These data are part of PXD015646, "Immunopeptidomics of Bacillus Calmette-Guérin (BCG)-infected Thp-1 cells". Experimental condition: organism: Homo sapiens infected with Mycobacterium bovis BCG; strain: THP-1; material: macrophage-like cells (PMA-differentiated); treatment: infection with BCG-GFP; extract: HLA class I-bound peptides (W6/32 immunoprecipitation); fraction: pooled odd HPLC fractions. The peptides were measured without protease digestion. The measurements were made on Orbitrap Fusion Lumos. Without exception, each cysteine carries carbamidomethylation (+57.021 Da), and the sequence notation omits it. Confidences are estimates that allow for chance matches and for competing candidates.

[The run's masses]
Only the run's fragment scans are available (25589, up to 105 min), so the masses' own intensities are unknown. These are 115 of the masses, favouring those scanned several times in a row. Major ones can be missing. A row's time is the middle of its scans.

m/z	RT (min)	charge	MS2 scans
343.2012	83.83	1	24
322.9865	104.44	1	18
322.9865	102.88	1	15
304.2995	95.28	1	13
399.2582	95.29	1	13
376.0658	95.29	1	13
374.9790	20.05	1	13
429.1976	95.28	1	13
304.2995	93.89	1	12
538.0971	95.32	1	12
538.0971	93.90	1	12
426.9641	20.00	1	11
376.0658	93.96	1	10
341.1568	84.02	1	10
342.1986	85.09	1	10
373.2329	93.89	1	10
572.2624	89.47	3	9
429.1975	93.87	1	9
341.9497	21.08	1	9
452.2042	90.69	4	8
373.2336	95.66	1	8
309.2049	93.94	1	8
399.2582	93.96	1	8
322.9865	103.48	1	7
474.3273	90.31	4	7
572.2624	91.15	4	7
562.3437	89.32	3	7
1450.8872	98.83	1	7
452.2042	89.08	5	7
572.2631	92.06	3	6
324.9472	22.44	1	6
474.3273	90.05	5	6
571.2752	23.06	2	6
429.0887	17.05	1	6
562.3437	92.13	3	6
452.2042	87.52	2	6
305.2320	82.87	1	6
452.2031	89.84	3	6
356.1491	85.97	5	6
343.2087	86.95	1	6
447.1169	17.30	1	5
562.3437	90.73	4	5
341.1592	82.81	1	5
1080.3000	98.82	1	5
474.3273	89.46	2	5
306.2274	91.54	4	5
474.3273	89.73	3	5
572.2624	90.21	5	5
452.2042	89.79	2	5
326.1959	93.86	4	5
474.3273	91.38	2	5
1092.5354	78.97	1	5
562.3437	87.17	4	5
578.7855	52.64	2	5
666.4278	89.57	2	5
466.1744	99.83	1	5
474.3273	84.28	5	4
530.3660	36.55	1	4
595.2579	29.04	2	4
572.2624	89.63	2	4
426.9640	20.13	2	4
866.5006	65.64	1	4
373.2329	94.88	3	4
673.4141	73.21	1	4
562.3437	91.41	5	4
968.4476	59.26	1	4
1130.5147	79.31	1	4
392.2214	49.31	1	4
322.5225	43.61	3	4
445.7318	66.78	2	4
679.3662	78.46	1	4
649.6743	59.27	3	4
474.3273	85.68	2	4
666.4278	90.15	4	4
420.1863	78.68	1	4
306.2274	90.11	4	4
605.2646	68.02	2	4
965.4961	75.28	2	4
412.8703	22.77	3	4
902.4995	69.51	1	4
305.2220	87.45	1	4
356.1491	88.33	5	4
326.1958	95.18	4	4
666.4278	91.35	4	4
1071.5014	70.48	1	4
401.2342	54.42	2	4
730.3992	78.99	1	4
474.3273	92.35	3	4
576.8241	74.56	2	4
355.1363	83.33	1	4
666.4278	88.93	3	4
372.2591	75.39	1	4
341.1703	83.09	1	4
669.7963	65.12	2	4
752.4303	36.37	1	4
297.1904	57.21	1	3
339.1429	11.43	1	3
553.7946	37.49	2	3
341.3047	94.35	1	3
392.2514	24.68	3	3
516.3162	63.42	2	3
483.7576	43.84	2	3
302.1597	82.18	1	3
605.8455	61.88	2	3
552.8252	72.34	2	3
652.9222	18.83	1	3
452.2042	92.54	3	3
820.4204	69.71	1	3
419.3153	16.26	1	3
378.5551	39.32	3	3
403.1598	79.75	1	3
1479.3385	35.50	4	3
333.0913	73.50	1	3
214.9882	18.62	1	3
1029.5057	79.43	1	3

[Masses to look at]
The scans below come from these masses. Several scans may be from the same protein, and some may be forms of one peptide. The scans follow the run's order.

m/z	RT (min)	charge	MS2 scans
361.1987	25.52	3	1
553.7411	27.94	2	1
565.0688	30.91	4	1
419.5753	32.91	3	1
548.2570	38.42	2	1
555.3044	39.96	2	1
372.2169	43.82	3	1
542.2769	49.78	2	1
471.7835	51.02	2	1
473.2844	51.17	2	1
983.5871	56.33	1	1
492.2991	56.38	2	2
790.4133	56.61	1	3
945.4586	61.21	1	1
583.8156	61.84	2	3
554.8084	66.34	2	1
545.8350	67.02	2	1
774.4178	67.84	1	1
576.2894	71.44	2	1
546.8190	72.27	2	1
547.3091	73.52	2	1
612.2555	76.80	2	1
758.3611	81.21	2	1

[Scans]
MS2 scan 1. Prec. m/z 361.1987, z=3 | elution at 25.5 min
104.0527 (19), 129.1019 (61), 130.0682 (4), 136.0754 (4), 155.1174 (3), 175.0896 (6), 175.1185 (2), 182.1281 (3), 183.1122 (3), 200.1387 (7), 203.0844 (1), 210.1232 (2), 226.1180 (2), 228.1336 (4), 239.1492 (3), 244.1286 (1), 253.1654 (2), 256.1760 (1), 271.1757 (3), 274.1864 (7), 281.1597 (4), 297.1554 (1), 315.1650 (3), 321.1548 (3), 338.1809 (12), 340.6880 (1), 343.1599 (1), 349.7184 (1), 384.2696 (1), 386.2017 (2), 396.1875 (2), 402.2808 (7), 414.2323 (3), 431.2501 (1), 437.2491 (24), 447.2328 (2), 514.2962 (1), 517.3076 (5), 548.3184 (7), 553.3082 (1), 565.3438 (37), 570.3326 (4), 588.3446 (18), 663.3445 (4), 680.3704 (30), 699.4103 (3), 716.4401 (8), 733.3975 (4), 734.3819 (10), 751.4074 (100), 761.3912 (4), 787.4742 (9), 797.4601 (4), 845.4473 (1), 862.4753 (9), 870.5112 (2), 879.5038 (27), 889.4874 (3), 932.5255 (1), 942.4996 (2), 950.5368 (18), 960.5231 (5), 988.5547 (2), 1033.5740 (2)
Possible sequences:
* MAKADKVRY	0.99
Source protein: High mobility group protein B3 (HMGB3, O15347, Homo sapiens)
Annotated peaks:
751.4074 y6
565.3438 y4
680.3704 y5
879.5038 y7
437.2491 y3
104.0527 M immonium
950.5368 y8
338.1809 y2
734.3819 y6-NH3
862.4753 y7-NH3
200.1387 int(AK)
548.3184 y4-NH3
175.0896 a2
136.0754 Y immonium
733.3975 y6-H2O
663.3445 y5-NH3
414.2323 int(ADKV)
321.1548 y2-NH3
315.1650 int(KAD)
271.1757 int(AKA)
386.2017 int(AKAD)
340.6880 y5(2+)
203.0844 b2
431.2501 y7-H2O(2+)
384.2696 int(KVR)
256.1760 int(VR)
244.1286 int(DK)
932.5255 y8-H2O

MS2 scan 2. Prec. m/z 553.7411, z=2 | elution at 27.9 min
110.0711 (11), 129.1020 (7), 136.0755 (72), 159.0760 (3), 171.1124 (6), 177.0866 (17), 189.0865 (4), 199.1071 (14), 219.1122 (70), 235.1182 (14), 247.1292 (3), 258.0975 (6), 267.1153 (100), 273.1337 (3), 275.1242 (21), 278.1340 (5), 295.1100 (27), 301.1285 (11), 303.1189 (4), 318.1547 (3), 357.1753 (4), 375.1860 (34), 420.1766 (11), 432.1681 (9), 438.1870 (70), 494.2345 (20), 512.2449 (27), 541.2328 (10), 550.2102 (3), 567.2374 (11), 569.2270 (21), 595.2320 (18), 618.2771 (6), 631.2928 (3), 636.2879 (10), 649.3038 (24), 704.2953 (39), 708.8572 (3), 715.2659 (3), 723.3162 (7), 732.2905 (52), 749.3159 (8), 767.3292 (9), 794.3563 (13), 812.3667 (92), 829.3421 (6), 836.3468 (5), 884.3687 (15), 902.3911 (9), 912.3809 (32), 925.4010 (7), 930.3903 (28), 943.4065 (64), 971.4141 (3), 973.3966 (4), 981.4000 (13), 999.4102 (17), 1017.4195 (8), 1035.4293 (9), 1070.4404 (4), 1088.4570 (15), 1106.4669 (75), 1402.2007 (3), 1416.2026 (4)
Possible sequences:
* YMYHHPTSA	0.99
Source protein: Plexin domain-containing protein 2 (PLXDC2, Q6UX71, Homo sapiens)
Annotated peaks:
267.1153 a2
812.3667 y7
1106.4669 precursor
136.0755 Y immonium
438.1870 int(YHH)
943.4065 y8
732.2905 b5
704.2953 a5
375.1860 y4
912.3809 b7-H2O
930.3903 b7
512.2449 y5
295.1100 b2
649.3038 y6
275.1242 int(HH)
569.2270 int(MYHH)
494.2345 y5-H2O
595.2320 b4
177.0866 y2
999.4102 b8-H2O
199.1071 int(PT)
235.1182 int(HP)
794.3563 y7-H2O
110.0711 H immonium
301.1285 int(YH)
567.2374 a4
432.1681 int(MYH)
902.3911 a7
1017.4195 b8
925.4010 y8-H2O
171.1124 int(PT-CO)
829.3421 b6
278.1340 y3
357.1753 y4-H2O
189.0865 int(TS)
247.1292 int(HH-CO)
273.1337 int(YH-CO)
159.0760 y2-H2O
631.2928 y6-H2O

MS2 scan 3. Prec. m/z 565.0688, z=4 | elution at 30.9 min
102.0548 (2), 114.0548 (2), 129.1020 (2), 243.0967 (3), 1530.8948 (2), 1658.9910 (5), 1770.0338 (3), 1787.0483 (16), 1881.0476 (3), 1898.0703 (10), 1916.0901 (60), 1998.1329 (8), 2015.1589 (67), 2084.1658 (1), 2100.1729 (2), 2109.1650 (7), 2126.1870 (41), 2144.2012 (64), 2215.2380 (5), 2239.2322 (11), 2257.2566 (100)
Possible sequences:
* (ac)-AEVEQKKKRTFRKFTYR	0.90
Source protein: Small ribosomal subunit protein uS19 (RPS15, P62841, Homo sapiens)
Annotated peaks:
2257.2566 precursor
2015.1589 y15
2144.2012 y16
1916.0901 y14
2126.1870 y16-H2O
1787.0483 y13
1898.0703 y14-H2O
1998.1329 y15-NH3
1658.9910 y12
243.0967 b2
1770.0338 y13-NH3
114.0548 b1
102.0548 E immonium
1530.8948 y11

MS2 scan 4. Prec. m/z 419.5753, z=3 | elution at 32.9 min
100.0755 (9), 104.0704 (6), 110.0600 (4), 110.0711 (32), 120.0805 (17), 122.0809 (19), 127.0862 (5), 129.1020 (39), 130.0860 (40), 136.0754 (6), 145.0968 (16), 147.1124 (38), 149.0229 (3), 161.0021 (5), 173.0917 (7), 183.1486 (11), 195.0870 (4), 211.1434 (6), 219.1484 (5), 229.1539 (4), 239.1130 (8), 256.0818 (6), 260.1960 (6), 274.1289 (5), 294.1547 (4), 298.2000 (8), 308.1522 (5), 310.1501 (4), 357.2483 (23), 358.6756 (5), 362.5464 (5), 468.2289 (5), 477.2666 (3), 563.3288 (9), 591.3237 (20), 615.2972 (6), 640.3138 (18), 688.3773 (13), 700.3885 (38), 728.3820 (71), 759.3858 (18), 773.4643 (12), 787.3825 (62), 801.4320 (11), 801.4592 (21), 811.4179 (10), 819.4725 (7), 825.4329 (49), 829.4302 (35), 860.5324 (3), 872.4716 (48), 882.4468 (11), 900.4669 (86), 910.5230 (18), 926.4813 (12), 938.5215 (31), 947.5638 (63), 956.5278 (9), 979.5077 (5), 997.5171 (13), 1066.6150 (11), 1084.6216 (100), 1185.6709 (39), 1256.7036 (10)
Possible sequences:
* ATHSSRFIPLK	0.99
Source protein: Small ribosomal subunit protein uS19 (RPS15, P62841, Homo sapiens)
Annotated peaks:
1084.6216 y9
900.4669 b8
947.5638 y8
787.3825 b7
872.4716 a8
130.0860 y1-NH3
129.1020 y1-H2O
1185.6709 y10
147.1124 y1
110.0711 H immonium
357.2483 y3
640.3138 b6
759.3858 a7
120.0805 F immonium
145.0968 a2
997.5171 b9
882.4468 b8-H2O
1066.6150 y9-H2O
183.1486 int(IP-CO)
1256.7036 precursor
239.1130 int(TH)
173.0917 b2
260.1960 y2
211.1434 int(IP)
979.5077 b9-H2O
468.2289 int(HSSR)
310.1501 b3
860.5324 y7

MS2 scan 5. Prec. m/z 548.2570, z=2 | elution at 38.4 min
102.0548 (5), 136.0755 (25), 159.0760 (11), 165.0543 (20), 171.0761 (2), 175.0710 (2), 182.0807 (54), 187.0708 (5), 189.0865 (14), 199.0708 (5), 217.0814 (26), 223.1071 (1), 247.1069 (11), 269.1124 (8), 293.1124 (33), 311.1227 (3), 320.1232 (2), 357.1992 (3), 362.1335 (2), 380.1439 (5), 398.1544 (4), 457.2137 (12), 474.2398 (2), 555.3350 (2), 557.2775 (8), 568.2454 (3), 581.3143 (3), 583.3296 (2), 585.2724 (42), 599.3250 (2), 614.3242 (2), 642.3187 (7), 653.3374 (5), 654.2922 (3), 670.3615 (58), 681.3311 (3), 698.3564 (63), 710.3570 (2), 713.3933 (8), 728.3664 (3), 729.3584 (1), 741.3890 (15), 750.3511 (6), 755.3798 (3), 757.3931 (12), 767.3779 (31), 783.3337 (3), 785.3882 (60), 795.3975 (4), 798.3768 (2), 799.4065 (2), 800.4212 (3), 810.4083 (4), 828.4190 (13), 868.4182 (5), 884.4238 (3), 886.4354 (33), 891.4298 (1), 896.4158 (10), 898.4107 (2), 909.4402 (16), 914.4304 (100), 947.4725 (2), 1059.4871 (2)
Possible sequences:
* DANRQISEY	0.99
Source protein: Leucine-rich repeat flightless-interacting protein 2 (LRRFIP2, Q9Y608, Homo sapiens)
Annotated peaks:
914.4304 b8
698.3564 b6
785.3882 b7
670.3615 a6
182.0807 y1
585.2724 b5
293.1124 y2-H2O
886.4354 a8
767.3779 b7-H2O
217.0814 int(SE)
136.0755 Y immonium
909.4402 y7
189.0865 int(SE-CO)
757.3931 a7
457.2137 b4
159.0760 a2
896.4158 b8-H2O
557.2775 a5
187.0708 b2
199.0708 int(SE-H2O)
102.0548 E immonium
380.1439 y3-H2O
795.3975 y6
398.1544 y3
568.2454 b5-NH3
311.1227 y2
681.3311 b6-NH3
891.4298 y7-H2O

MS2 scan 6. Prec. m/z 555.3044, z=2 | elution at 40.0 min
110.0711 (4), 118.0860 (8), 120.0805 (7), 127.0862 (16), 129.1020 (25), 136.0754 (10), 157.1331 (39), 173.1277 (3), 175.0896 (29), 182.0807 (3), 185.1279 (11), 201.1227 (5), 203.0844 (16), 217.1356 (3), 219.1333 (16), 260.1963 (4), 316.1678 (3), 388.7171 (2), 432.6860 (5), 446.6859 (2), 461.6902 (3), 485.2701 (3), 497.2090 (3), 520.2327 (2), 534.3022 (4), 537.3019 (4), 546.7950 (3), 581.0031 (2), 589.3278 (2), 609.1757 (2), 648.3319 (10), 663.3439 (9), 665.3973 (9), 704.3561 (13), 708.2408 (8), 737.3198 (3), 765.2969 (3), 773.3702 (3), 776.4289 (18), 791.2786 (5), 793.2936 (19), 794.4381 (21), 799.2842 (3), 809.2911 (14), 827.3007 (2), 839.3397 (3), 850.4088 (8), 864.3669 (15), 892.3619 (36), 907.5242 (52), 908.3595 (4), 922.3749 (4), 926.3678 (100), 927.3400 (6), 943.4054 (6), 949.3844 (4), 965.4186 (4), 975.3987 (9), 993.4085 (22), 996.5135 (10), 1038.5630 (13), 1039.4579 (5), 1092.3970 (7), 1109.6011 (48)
Possible sequences:
* AMLEKNYKL	0.99
Source protein: Intraflagellar transport protein 172 homolog (IFT172, Q9UG01, Homo sapiens)
Annotated peaks:
907.5242 y7
1109.6011 precursor
175.0896 a2
794.4381 y6
776.4289 y6-H2O
203.0844 b2
1038.5630 y8
136.0754 Y immonium
665.3973 y5
850.4088 b7
260.1963 y2
537.3019 y4
534.3022 int(KNYK)
485.2701 int(LEKN)
316.1678 b3
546.7950 precursor-NH3(2+)
388.7171 y6-H2O(2+)

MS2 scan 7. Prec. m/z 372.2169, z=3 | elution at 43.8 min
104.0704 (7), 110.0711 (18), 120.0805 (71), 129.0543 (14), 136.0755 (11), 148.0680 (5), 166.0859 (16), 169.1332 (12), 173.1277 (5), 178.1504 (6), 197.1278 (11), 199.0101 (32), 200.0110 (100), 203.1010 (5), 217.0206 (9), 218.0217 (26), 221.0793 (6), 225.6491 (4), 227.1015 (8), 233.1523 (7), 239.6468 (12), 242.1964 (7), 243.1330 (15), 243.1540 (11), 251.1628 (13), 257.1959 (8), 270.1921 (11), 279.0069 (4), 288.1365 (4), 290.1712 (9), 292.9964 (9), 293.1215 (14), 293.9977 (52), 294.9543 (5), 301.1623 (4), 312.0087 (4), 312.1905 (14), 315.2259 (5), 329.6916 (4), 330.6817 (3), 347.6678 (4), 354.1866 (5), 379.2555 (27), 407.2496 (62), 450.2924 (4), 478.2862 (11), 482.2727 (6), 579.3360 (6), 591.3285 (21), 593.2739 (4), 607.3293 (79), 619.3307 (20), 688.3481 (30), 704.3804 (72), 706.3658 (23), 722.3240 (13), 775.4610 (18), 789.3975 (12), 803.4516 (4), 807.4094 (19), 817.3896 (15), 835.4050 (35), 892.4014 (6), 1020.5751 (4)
Possible sequences:
* RIHATLLEY-(amid)	0.80
* something unlisted	0.20
Source protein: Coiled-coil domain-containing protein 93 (CCDC93, Q567U6, Homo sapiens), if the peptide is right
Annotated peaks:
407.2496 b3
379.2555 a3
110.0711 H immonium
239.6468 b4(2+)
136.0755 Y immonium
478.2862 b4
270.1921 b2
290.1712 b5(2+)
242.1964 a2
579.3360 b5
450.2924 a4

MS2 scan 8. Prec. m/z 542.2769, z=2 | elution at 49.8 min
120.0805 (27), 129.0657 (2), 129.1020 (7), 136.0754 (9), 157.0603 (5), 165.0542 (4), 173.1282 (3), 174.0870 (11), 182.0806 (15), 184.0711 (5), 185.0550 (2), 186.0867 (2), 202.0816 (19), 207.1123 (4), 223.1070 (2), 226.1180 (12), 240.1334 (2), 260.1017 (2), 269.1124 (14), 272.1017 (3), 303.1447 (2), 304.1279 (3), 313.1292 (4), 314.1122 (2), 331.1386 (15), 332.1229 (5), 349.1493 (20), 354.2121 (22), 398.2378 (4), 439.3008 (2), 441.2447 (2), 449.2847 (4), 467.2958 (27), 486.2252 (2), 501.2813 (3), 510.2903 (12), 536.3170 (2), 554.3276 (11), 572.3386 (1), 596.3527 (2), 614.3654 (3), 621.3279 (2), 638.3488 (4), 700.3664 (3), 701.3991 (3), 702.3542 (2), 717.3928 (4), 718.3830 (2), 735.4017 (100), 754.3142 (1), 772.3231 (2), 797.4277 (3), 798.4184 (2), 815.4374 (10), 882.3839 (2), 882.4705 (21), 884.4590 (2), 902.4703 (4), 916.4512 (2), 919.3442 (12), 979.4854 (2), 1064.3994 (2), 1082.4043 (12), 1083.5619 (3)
Possible sequences:
* NSFPQKISY	0.99
Source protein: Serine/threonine-protein kinase VRK2 (VRK2, Q86Y07, Homo sapiens)
Annotated peaks:
735.4017 y6
467.2958 int(PQKI)
120.0805 F immonium
354.2121 int(PQK)
882.4705 y7
349.1493 b3
202.0816 b2
182.0806 y1
331.1386 b3-H2O
269.1124 y2
226.1180 int(PQ)
510.2903 y4
554.3276 int(PQKIS)
174.0870 a2
815.4374 b7
136.0754 Y immonium
332.1229 b3-NH3
184.0711 b2-H2O
902.4703 b8
638.3488 y5
717.3928 y6-H2O
797.4277 b7-H2O
501.2813 int(FPQK)
798.4184 b7-NH3
884.4590 b8-H2O
702.3542 b6
621.3279 y5-NH3
185.0550 b2-NH3

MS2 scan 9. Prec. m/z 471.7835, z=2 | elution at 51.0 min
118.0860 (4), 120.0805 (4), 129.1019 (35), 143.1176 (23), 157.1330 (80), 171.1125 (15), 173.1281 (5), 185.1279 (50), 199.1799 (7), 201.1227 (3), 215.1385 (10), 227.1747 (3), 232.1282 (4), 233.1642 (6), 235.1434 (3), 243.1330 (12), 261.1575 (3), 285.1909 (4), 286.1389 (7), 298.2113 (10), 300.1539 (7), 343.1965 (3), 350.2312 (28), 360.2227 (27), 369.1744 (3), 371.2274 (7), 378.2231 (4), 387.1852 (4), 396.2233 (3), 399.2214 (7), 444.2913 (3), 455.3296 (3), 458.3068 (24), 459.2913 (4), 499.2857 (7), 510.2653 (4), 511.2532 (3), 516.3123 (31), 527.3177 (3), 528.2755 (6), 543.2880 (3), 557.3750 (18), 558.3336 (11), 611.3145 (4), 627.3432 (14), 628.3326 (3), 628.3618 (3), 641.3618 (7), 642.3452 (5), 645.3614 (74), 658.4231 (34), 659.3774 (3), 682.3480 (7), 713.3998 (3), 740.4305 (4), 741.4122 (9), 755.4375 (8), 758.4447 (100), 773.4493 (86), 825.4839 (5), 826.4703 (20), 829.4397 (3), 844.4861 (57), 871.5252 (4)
Possible sequences:
* ALLEGVKNV	0.99
Source protein: Lysine-specific demethylase 2B (KDM2B, Q8NHM5, Homo sapiens)
Annotated peaks:
758.4447 y7
157.1330 a2
645.3614 y6
185.1279 b2
516.3123 y5
360.2227 y3
627.3432 y6-H2O
243.1330 int(LE)
215.1385 int(LE-CO)
298.2113 b3
741.4122 y7-NH3
286.1389 int(EGV)
499.2857 y5-NH3
300.1539 int(LEG)
399.2214 int(LEGV)
199.1799 int(LL-CO)
825.4839 b8
871.5252 y8
285.1909 int(GVK)
232.1282 y2
459.2913 y4
118.0860 y1
740.4305 y7-H2O
628.3326 y6-NH3
343.1965 y3-NH3
227.1747 int(LL)

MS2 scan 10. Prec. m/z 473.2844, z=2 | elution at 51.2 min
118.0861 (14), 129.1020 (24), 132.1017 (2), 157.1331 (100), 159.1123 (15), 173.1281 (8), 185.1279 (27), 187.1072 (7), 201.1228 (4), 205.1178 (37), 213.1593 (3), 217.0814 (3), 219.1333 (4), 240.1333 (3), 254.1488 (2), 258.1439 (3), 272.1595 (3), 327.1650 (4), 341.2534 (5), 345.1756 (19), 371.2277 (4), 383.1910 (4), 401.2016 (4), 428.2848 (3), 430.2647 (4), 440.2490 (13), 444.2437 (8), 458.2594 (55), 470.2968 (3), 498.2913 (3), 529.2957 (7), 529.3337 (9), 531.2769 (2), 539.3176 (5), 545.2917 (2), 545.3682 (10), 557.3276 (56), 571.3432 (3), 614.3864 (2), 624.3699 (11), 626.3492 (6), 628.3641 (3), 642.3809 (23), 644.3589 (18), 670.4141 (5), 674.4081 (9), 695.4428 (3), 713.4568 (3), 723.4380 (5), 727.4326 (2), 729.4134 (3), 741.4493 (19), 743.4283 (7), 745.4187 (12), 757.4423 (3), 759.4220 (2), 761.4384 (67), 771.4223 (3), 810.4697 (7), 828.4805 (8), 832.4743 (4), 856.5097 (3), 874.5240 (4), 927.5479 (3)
Possible sequences:
* ALSEKIVSV	0.99
Source protein: Coiled-coil domain-containing protein 93 (CCDC93, Q567U6, Homo sapiens)
Annotated peaks:
157.1331 a2
761.4384 y7
458.2594 int(LSEK)
205.1178 y2
185.1279 b2
642.3809 b6
345.1756 int(SEK)
741.4493 b7
118.0861 y1
624.3699 b6-H2O
545.3682 y5
674.4081 y6
828.4805 b8
173.1281 int(LS-CO)
187.1072 y2-H2O
743.4283 y7-H2O
529.2957 b5
810.4697 b8-H2O
723.4380 b7-H2O
341.2534 int(KIV)
201.1228 int(LS)
383.1910 b4-H2O
401.2016 b4
874.5240 y8
371.2277 b7(2+)
327.1650 int(SEK-H2O)
240.1333 int(EK-H2O)
272.1595 b3
470.2968 int(EKIV)
428.2848 int(KIVS)
713.4568 a7
217.0814 int(SE)
856.5097 y8-H2O
213.1593 int(IV)
258.1439 int(EK)
614.3864 a6
254.1488 b3-H2O

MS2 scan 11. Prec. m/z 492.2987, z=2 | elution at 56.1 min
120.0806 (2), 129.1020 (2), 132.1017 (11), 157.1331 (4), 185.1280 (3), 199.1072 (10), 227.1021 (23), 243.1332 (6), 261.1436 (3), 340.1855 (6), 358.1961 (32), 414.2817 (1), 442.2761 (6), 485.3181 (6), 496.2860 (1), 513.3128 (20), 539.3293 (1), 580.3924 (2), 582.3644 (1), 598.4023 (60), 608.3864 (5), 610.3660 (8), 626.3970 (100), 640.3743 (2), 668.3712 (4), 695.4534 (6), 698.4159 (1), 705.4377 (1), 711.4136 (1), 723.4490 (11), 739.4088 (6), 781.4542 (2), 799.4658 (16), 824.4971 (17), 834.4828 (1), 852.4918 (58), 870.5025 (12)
Possible sequences:
* LATRAIPEL	0.60
* LATRALPEL	0.40
Source protein: Catenin beta-1 (CTNNB1, P35222, Homo sapiens) (or a close relative)
Annotated peaks, assuming the first:
626.3970 b6
598.4023 a6
852.4918 b8
358.1961 y3
227.1021 int(PE)
513.3128 b5
824.4971 a8
799.4658 y7
870.5025 y8
132.1017 y1
723.4490 b7
199.1072 int(PE-CO)
340.1855 y3-H2O
485.3181 a5
695.4534 a7
243.1332 y2-H2O
442.2761 b4
608.3864 b6-H2O
157.1331 a2
185.1280 b2
261.1436 y2
781.4542 y7-H2O
834.4828 b8-H2O
705.4377 b7-H2O
496.2860 b5-NH3
698.4159 y6
414.2817 a4

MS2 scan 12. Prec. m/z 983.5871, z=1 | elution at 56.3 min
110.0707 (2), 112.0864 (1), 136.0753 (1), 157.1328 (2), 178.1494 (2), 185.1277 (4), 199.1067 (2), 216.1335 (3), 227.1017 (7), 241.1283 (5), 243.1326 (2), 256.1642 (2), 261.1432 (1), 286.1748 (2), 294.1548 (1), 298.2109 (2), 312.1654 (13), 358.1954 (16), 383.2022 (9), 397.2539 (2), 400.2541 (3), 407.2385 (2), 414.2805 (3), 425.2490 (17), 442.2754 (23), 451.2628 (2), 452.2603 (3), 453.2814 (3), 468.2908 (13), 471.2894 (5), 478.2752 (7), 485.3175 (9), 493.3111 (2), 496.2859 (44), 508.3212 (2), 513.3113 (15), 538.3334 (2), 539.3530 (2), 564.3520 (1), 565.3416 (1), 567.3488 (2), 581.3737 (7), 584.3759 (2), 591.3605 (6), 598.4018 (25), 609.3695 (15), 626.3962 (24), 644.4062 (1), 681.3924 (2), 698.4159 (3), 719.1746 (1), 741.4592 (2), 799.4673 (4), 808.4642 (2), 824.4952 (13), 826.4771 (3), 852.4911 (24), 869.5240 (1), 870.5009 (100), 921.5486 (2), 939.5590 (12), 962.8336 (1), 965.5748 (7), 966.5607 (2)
Possible sequences:
* LATRAIPEL	0.60
* LATRALPEL	0.40
Source protein: Catenin beta-1 (CTNNB1, P35222, Homo sapiens) (or a close relative)
Annotated peaks, assuming the first:
870.5009 y8
496.2859 b5-NH3
598.4018 a6
626.3962 b6
852.4911 b8
442.2754 b4
425.2490 b4-NH3
358.1954 y3
609.3695 b6-NH3
513.3113 b5
824.4952 a8
485.3175 a5
227.1017 int(PE)
965.5748 precursor-H2O
185.1277 b2
799.4673 y7
414.2805 a4
698.4159 y6
199.1067 int(PE-CO)
243.1326 y2-H2O
286.1748 b3
966.5607 precursor-NH3
681.3924 y6-NH3
157.1328 a2
112.0864 R-NH3 immonium
261.1432 y2

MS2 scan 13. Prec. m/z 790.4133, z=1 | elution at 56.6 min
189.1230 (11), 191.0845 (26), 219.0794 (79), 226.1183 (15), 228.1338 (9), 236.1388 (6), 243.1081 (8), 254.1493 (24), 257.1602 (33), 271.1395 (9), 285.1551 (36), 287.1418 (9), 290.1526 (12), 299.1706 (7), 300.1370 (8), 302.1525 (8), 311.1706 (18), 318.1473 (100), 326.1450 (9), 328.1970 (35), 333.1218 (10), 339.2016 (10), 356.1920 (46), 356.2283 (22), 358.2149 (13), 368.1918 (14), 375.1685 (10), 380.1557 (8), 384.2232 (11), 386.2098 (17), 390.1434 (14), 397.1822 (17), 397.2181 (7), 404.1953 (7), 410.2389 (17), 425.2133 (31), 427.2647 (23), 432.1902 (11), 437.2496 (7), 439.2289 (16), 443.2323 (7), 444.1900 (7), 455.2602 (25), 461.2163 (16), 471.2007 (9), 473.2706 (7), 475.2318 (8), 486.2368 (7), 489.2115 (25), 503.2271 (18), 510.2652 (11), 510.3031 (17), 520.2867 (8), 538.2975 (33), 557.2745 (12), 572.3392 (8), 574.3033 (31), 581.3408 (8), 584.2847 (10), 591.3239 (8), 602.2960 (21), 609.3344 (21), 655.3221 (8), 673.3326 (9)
Possible sequences:
* M(ox)AVGGGLAV	0.99
Source protein: Interferon alpha-inducible protein 6 (IFI6, P09912, Homo sapiens)
Annotated peaks:
318.1473 b3
219.0794 b2
285.1551 int(AVGG)
538.2975 b7-CH4SO
574.3033 a7
425.2133 b6-CH4SO
191.0845 a2
489.2115 b6
254.1493 b3-CH4SO
602.2960 b7
609.3344 b8-CH4SO
311.1706 b4-CH4SO
461.2163 a6
368.1918 b5-CH4SO
290.1526 a3
432.1902 b5
189.1230 y2
584.2847 b7-H2O
375.1685 b4
673.3326 b8
271.1395 int(VGGG)
471.2007 b6-H2O
228.1338 int(AVG)
655.3221 b8-H2O
572.3392 y7
299.1706 int(GGLA)
473.2706 y6
404.1953 a5

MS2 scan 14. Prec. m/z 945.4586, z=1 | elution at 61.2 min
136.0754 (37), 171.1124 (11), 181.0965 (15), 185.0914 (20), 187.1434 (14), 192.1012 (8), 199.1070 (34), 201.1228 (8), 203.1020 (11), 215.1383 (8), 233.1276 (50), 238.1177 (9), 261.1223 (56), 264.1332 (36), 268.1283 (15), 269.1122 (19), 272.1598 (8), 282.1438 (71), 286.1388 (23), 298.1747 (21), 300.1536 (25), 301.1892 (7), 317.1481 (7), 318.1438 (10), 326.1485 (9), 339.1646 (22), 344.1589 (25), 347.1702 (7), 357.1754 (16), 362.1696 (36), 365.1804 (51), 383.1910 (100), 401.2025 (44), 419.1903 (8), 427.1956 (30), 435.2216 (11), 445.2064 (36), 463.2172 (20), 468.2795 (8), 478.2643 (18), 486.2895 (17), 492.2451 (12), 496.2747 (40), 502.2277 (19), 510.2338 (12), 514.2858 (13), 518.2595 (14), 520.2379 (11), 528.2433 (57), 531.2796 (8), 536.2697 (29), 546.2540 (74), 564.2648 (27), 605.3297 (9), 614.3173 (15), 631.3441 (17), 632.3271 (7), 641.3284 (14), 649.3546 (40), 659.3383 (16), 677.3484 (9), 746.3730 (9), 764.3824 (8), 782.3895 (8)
Possible sequences:
* YPTTTISY	0.99
Source protein: Transcription factor JunB (JUNB, P17275, Homo sapiens)
Annotated peaks:
546.2540 b5-H2O
282.1438 int(PTT-H2O)
261.1223 b2
233.1276 a2
401.2025 int(PTTT)
649.3546 a6
136.0754 Y immonium
362.1696 b3
445.2064 b4-H2O
536.2697 a5
564.2648 b5
300.1536 int(PTT)
463.2172 b4
269.1122 y2
659.3383 b6-H2O
514.2858 int(PTTTI)
435.2216 a4
677.3484 b6
746.3730 b7-H2O
782.3895 y7
764.3824 b7

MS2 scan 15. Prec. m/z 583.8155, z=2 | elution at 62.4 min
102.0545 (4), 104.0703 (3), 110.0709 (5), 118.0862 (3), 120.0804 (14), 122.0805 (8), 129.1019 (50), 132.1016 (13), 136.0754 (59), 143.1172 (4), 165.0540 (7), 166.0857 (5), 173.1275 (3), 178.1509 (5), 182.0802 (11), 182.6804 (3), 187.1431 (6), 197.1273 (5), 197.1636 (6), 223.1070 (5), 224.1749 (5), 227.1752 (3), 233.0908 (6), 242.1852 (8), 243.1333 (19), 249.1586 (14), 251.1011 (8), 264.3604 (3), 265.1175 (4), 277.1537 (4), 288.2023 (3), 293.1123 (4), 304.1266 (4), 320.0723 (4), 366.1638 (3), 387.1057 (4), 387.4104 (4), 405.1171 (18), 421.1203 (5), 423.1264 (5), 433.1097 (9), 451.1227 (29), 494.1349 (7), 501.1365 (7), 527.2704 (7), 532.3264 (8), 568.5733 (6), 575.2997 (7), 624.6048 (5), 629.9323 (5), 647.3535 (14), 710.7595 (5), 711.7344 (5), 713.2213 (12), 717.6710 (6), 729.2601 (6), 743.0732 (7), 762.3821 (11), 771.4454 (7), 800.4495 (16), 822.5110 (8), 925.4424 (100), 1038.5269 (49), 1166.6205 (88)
Possible sequences:
* KLYDDMIRL	0.99
Source protein: Intraflagellar transport protein 172 homolog (IFT172, Q9UG01, Homo sapiens)
Annotated peaks:
925.4424 y7
1166.6205 precursor
136.0754 Y immonium
1038.5269 y8
647.3535 y5
132.1016 y1
762.3821 y6
532.3264 y4
242.1852 b2
575.2997 precursor-NH3(2+)
224.1749 b2-H2O
288.2023 y2

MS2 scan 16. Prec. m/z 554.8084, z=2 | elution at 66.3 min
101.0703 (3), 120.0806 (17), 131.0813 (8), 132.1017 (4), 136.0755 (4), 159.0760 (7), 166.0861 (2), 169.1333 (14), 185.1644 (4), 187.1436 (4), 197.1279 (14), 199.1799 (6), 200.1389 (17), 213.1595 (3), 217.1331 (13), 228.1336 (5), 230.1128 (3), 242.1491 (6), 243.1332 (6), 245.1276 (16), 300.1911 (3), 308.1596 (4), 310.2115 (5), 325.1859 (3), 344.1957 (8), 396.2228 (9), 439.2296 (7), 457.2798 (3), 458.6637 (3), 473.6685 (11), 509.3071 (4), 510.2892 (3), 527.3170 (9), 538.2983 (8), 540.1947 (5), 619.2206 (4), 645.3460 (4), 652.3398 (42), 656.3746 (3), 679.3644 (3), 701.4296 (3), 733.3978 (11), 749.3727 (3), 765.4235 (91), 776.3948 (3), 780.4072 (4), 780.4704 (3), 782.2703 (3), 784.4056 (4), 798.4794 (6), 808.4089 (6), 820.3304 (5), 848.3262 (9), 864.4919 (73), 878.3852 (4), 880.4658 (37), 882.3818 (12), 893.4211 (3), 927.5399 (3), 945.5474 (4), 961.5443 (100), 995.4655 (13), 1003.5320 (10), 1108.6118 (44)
Possible sequences:
* FPVLNVTRY	0.90
Source protein: Zinc finger MYND domain-containing protein 19 (ZMYND19, Q96E35, Homo sapiens)
Annotated peaks:
961.5443 y8
765.4235 y6
864.4919 y7
1108.6118 precursor
652.3398 y5
120.0806 F immonium
245.1276 b2
169.1333 int(PV-CO)
197.1279 int(PV)
217.1331 a2
344.1957 b3
538.2983 y4
439.2296 y3
310.2115 int(PVL)
136.0755 Y immonium
185.1644 int(VL-CO)
213.1595 int(VL)
457.2798 b4
927.5399 b8
Likely co-fragmented peptide: NLFNRYPAL (2+), giving y1 132.1017, b2 228.1336, y3 300.1911, b5 645.3460, y6 733.3978, b6 808.4089, y7 880.4658

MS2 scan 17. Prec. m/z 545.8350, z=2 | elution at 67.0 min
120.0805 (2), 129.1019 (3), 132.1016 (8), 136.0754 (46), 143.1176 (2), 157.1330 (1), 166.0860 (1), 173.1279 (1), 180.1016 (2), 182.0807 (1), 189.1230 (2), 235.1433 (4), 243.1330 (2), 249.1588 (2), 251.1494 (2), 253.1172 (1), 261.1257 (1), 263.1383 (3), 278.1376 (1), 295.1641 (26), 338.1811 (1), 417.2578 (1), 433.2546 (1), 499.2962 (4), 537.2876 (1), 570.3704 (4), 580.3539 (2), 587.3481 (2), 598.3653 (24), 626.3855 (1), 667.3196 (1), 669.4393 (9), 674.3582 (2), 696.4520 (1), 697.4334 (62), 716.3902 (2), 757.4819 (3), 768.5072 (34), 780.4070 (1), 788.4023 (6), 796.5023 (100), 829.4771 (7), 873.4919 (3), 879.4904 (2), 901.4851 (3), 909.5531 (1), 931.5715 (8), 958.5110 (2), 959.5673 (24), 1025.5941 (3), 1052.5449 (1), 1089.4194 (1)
Possible sequences:
* RLQTVVVYL	0.99
Source protein: Cell cycle and apoptosis regulator protein 2 (CCAR2, Q8N163, Homo sapiens)
Annotated peaks:
796.5023 b7
697.4334 b6
136.0754 Y immonium
768.5072 a7
295.1641 y2
959.5673 b8
598.3653 b5
669.4393 a6
132.1016 y1
931.5715 a8
235.1433 int(VY-CO)
570.3704 a5
499.2962 b4
263.1383 int(VY)
580.3539 b5-H2O

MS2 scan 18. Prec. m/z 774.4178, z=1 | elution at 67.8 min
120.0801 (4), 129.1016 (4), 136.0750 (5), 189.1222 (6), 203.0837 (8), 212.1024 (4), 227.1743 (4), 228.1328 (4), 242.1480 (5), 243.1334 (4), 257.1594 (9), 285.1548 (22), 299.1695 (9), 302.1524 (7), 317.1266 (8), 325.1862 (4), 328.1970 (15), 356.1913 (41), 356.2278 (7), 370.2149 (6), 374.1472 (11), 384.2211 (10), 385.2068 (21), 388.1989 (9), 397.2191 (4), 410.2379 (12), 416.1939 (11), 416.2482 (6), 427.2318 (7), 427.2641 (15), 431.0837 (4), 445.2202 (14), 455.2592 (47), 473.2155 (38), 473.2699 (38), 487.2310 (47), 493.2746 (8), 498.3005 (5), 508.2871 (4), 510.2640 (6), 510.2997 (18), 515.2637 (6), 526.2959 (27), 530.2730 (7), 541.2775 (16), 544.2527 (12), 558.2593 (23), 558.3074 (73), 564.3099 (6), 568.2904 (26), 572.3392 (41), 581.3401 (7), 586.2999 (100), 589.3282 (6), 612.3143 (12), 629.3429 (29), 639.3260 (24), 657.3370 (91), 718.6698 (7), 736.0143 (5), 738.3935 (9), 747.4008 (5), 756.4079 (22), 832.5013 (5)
Compared with scan 13, this peptide measures about 16.00 Da lighter. The peaks in common include scan 13's y2, y6 and y7. Moved by the same mass: scan 13's b2 to 203.0837, b3 to 302.1524, b5 to 416.1939, b6 to 473.2155, b7 to 586.2999.
Possible sequences:
* MAVGGGLAV	0.99
Source protein: Interferon alpha-inducible protein 6 (IFI6, P09912, Homo sapiens)
Annotated peaks:
586.2999 b7
657.3370 b8
558.3074 a7
572.3392 y7
473.2699 y6
473.2155 b6
629.3429 a8
568.2904 b7-H2O
639.3260 b8-H2O
756.4079 precursor-H2O
285.1548 int(AVGG)
445.2202 a6
416.1939 b5
299.1695 int(GGLA)
388.1989 a5
203.0837 b2
302.1524 b3
189.1222 y2
416.2482 y5
242.1480 int(GLA)
228.1328 int(AVG)

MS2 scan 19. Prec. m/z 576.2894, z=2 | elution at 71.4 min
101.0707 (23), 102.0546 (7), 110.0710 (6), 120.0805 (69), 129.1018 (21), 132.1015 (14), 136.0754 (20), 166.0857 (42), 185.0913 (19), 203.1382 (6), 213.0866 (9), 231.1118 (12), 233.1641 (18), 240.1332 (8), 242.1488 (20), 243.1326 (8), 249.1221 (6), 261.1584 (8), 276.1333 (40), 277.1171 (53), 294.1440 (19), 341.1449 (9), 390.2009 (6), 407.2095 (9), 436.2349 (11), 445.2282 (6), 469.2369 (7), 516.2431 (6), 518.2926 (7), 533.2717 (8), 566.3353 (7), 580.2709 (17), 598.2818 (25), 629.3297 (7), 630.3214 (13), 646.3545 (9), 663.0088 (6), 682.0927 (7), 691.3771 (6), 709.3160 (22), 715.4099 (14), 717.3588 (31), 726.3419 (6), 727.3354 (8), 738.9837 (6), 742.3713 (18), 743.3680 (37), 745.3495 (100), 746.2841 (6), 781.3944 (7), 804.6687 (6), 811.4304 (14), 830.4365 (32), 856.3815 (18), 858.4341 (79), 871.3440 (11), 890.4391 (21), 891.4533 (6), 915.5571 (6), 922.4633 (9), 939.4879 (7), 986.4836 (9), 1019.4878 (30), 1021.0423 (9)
Possible sequences:
* DPQKEFIQF	0.99
Source protein: Zinc finger protein 644 (ZNF644, Q9H582, Homo sapiens)
Annotated peaks:
745.3495 b6
858.4341 b7
120.0805 F immonium
277.1171 y2-NH3
166.0857 y1
276.1333 y2-H2O
830.4365 a7
717.3588 a6
598.2818 b5
101.0707 Q immonium
242.1488 int(IQ)
185.0913 a2
294.1440 y2
233.1641 int(FI-CO)
580.2709 b5-H2O
811.4304 y6
630.3214 int(PQKEF)
213.0866 b2
341.1449 b3
922.4633 y7-NH3
986.4836 b8
533.2717 int(QKEF)
261.1584 int(FI)
727.3354 b6-H2O
469.2369 b4
518.2926 int(KEFI)
939.4879 y7
102.0546 E immonium
390.2009 y3-NH3

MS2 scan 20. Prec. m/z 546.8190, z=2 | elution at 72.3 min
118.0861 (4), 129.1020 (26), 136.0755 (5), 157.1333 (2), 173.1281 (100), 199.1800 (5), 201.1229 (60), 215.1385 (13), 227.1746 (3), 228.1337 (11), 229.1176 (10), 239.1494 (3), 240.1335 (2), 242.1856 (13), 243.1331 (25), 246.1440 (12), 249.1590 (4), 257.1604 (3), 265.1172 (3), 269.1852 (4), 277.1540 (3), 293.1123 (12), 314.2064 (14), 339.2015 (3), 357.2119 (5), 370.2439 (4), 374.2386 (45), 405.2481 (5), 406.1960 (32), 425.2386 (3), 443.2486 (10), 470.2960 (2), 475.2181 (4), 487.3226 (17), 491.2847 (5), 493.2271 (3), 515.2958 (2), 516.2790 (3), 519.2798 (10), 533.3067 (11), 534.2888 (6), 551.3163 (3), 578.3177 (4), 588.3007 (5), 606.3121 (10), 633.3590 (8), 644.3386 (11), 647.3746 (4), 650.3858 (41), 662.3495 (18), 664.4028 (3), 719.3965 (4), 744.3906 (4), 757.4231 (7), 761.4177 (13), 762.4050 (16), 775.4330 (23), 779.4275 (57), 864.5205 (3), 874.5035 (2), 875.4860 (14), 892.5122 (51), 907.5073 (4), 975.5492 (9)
Possible sequences:
* SLIEYIKQV	0.99
Source protein: Carboxypeptidase M (CPM, P14384, Homo sapiens)
Annotated peaks:
173.1281 a2
201.1229 b2
779.4275 y6
892.5122 y7
374.2386 y3
650.3858 y5
406.1960 int(IEY)
243.1331 int(IE)
487.3226 y4
762.4050 y6-NH3
314.2064 b3
875.4860 y7-NH3
215.1385 int(IE-CO)
761.4177 y6-H2O
242.1856 int(IK)
293.1123 int(EY)
246.1440 y2
533.3067 int(YIKQ)
228.1337 y2-H2O
443.2486 b4
519.2798 int(LIEY)
229.1176 y2-NH3
606.3121 b5
975.5492 b8
633.3590 y5-NH3
534.2888 int(EYIK)
136.0755 Y immonium
199.1800 int(LI-CO)
588.3007 b5-H2O
405.2481 int(YIK)
357.2119 y3-NH3
370.2439 int(IKQ)
118.0861 y1
578.3177 a5
719.3965 b6
249.1590 int(YI-CO)
227.1746 int(LI)
277.1540 int(YI)
425.2386 b4-H2O
265.1172 int(EY-CO)
257.1604 int(KQ)
470.2960 y4-NH3
874.5035 y7-H2O

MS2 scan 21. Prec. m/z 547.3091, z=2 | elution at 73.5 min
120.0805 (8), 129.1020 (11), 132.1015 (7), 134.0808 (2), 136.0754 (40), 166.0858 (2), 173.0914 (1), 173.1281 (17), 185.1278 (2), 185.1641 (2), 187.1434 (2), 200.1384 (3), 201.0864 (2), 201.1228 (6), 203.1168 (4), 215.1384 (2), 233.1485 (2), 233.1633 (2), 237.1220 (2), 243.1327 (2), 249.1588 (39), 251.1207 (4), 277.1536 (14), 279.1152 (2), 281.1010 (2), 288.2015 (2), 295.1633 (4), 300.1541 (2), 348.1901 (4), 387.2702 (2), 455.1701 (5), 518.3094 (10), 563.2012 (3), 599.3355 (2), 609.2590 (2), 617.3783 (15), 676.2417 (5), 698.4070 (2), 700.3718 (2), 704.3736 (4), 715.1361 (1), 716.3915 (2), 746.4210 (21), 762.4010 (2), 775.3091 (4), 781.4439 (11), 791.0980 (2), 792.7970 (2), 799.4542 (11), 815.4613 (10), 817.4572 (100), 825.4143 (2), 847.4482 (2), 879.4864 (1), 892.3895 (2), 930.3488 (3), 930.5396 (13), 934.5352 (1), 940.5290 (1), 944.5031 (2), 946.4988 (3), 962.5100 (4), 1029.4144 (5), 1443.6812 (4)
Possible sequences:
* YLAEVMVRL	0.99
Source protein: Solute carrier family 41 member 3 (SLC41A3, Q96GZ6, Homo sapiens)
Annotated peaks:
817.4572 y7
136.0754 Y immonium
249.1588 a2
746.4210 y6
617.3783 y5
277.1536 b2
930.5396 y8
799.4542 y7-H2O
518.3094 y4
132.1015 y1
348.1901 b3
962.5100 b8
387.2702 y3
300.1541 int(AEV)
201.0864 int(AE)
185.1278 int(LA)
944.5031 b8-H2O
288.2015 y2
173.0914 int(AE-CO)

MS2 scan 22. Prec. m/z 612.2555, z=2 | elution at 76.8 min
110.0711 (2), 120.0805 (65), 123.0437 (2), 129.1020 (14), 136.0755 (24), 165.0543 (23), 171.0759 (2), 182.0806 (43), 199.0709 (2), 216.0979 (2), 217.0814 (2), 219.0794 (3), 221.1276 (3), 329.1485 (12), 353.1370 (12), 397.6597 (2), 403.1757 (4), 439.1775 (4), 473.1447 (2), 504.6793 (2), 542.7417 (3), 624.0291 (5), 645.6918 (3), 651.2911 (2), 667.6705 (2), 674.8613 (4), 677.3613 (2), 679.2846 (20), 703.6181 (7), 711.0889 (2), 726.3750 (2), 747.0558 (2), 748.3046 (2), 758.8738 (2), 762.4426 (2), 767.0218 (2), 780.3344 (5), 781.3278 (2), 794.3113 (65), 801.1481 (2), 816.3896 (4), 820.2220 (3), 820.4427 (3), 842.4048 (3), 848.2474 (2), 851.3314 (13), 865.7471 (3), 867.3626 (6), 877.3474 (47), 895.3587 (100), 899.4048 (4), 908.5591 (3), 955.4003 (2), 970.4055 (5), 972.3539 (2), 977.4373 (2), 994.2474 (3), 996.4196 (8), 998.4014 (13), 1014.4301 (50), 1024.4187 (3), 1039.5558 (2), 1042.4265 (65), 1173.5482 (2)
Possible sequences:
* DMRFEDTFY	0.99
Source protein: Lysine-specific demethylase 4C (KDM4C, Q9H3R0, Homo sapiens)
Annotated peaks:
895.3587 b7
1042.4265 b8
120.0805 F immonium
794.3113 b6
1014.4301 a8
877.3474 b7-H2O
182.0806 y1
136.0755 Y immonium
679.2846 b5
329.1485 y2
867.3626 a7
439.1775 b7-H2O(2+)
403.1757 b3
219.0794 a2
1024.4187 b8-H2O
977.4373 y7
217.0814 int(DT)
397.6597 b6(2+)
199.0709 int(DT-H2O)
651.2911 a5

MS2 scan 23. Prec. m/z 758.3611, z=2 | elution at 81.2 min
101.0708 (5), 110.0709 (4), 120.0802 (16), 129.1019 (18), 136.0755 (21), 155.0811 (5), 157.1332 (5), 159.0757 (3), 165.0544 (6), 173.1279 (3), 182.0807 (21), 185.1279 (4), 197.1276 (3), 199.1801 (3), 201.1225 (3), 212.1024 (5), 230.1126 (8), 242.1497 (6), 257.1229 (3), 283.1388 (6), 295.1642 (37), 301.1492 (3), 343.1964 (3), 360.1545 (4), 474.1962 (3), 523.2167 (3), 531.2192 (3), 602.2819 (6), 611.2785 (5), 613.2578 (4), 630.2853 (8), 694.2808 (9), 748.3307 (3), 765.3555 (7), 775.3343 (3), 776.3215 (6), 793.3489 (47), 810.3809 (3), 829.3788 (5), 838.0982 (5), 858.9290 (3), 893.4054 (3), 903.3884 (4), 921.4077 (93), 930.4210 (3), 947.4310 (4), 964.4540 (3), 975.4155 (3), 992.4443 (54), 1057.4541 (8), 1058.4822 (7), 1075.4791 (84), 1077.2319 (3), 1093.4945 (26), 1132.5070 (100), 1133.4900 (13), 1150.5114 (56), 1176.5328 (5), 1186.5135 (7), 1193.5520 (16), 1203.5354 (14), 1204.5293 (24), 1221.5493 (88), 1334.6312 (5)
Possible sequences:
* YPFDNGVQATGALY	0.80
* PYFDNGVQATGALY	0.15
Source protein: Carboxypeptidase M (CPM, P14384, Homo sapiens), if the peptide is right
Annotated peaks, assuming the first:
1132.5070 b11-H2O
921.4077 b8
1221.5493 b12
1075.4791 b10-H2O
1150.5114 b11
992.4443 b9
793.3489 b7
295.1642 y2
1093.4945 b10
1204.5293 b12-NH3
136.0755 Y immonium
182.0807 y1
120.0802 F immonium
1193.5520 a12
1203.5354 b12-H2O
1133.4900 b11-NH3
694.2808 b6
230.1126 int(ATG)
630.2853 int(PFDNGV)
765.3555 a7
776.3215 b7-NH3
283.1388 int(QAT-H2O)
242.1497 int(GAL)
212.1024 int(ATG-H2O)
1334.6312 b13
157.1332 int(AL-CO)
101.0708 Q immonium
903.3884 b8-H2O
360.1545 int(PFD)
185.1279 int(AL)
159.0757 int(TG)
301.1492 int(QAT)
474.1962 int(PFDN)
975.4155 b9-NH3
523.2167 b4
775.3343 b7-H2O
343.1964 int(TGAL)
531.2192 int(PFDNG)
964.4540 a9

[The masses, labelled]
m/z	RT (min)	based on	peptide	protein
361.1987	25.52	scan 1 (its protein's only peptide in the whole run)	MAKADKVRY	HMGB3 (rests on one peptide)
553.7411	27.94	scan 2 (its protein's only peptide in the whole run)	YMYHHPTSA	PLXDC2 (rests on one peptide)
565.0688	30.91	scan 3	(ac)-AEVEQKKKRTFRKFTYR	RPS15
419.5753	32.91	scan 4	ATHSSRFIPLK	RPS15
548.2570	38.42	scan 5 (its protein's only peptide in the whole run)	DANRQISEY	LRRFIP2 (rests on one peptide)
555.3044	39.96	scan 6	AMLEKNYKL	IFT172
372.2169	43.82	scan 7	RIHATLLEY-(amid) (uncertain)	CCDC93, if the peptide is right
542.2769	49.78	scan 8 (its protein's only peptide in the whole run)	NSFPQKISY	VRK2 (rests on one peptide)
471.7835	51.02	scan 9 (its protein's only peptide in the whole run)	ALLEGVKNV	KDM2B (rests on one peptide)
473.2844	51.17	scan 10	ALSEKIVSV	CCDC93
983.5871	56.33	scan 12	LATRAIPEL (I or L uncertain)	CTNNB1 (or a close relative)
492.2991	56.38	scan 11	LATRAIPEL (I or L uncertain)	CTNNB1 (or a close relative)
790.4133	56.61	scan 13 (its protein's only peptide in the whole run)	M(ox)AVGGGLAV	IFI6 (rests on one peptide)
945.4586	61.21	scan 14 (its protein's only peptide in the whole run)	YPTTTISY	JUNB (rests on one peptide)
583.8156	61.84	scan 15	KLYDDMIRL	IFT172
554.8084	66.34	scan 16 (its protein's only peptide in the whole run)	FPVLNVTRY	ZMYND19 (rests on one peptide)
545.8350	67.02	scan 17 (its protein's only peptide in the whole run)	RLQTVVVYL	CCAR2 (rests on one peptide)
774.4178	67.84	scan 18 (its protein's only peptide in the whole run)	MAVGGGLAV	IFI6 (rests on one peptide)
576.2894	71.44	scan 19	DPQKEFIQF	ZNF644
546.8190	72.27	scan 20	SLIEYIKQV	CPM
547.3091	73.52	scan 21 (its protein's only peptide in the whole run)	YLAEVMVRL	SLC41A3 (rests on one peptide)
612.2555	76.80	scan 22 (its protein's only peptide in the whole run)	DMRFEDTFY	KDM4C (rests on one peptide)
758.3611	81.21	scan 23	YPFDNGVQATGALY (uncertain)	CPM, if the peptide is right

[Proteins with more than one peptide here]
- Scans 3 and 4: 2 peptides of Small ribosomal subunit protein uS19 (RPS15, P62841, Homo sapiens). These scans cover residues 2-18 and 135-145 of its 145 residues.
- Scans 6 and 15: 2 peptides of Intraflagellar transport protein 172 homolog (IFT172, Q9UG01, Homo sapiens). These scans cover residues 689-697 and 1011-1019 of its 1749 residues.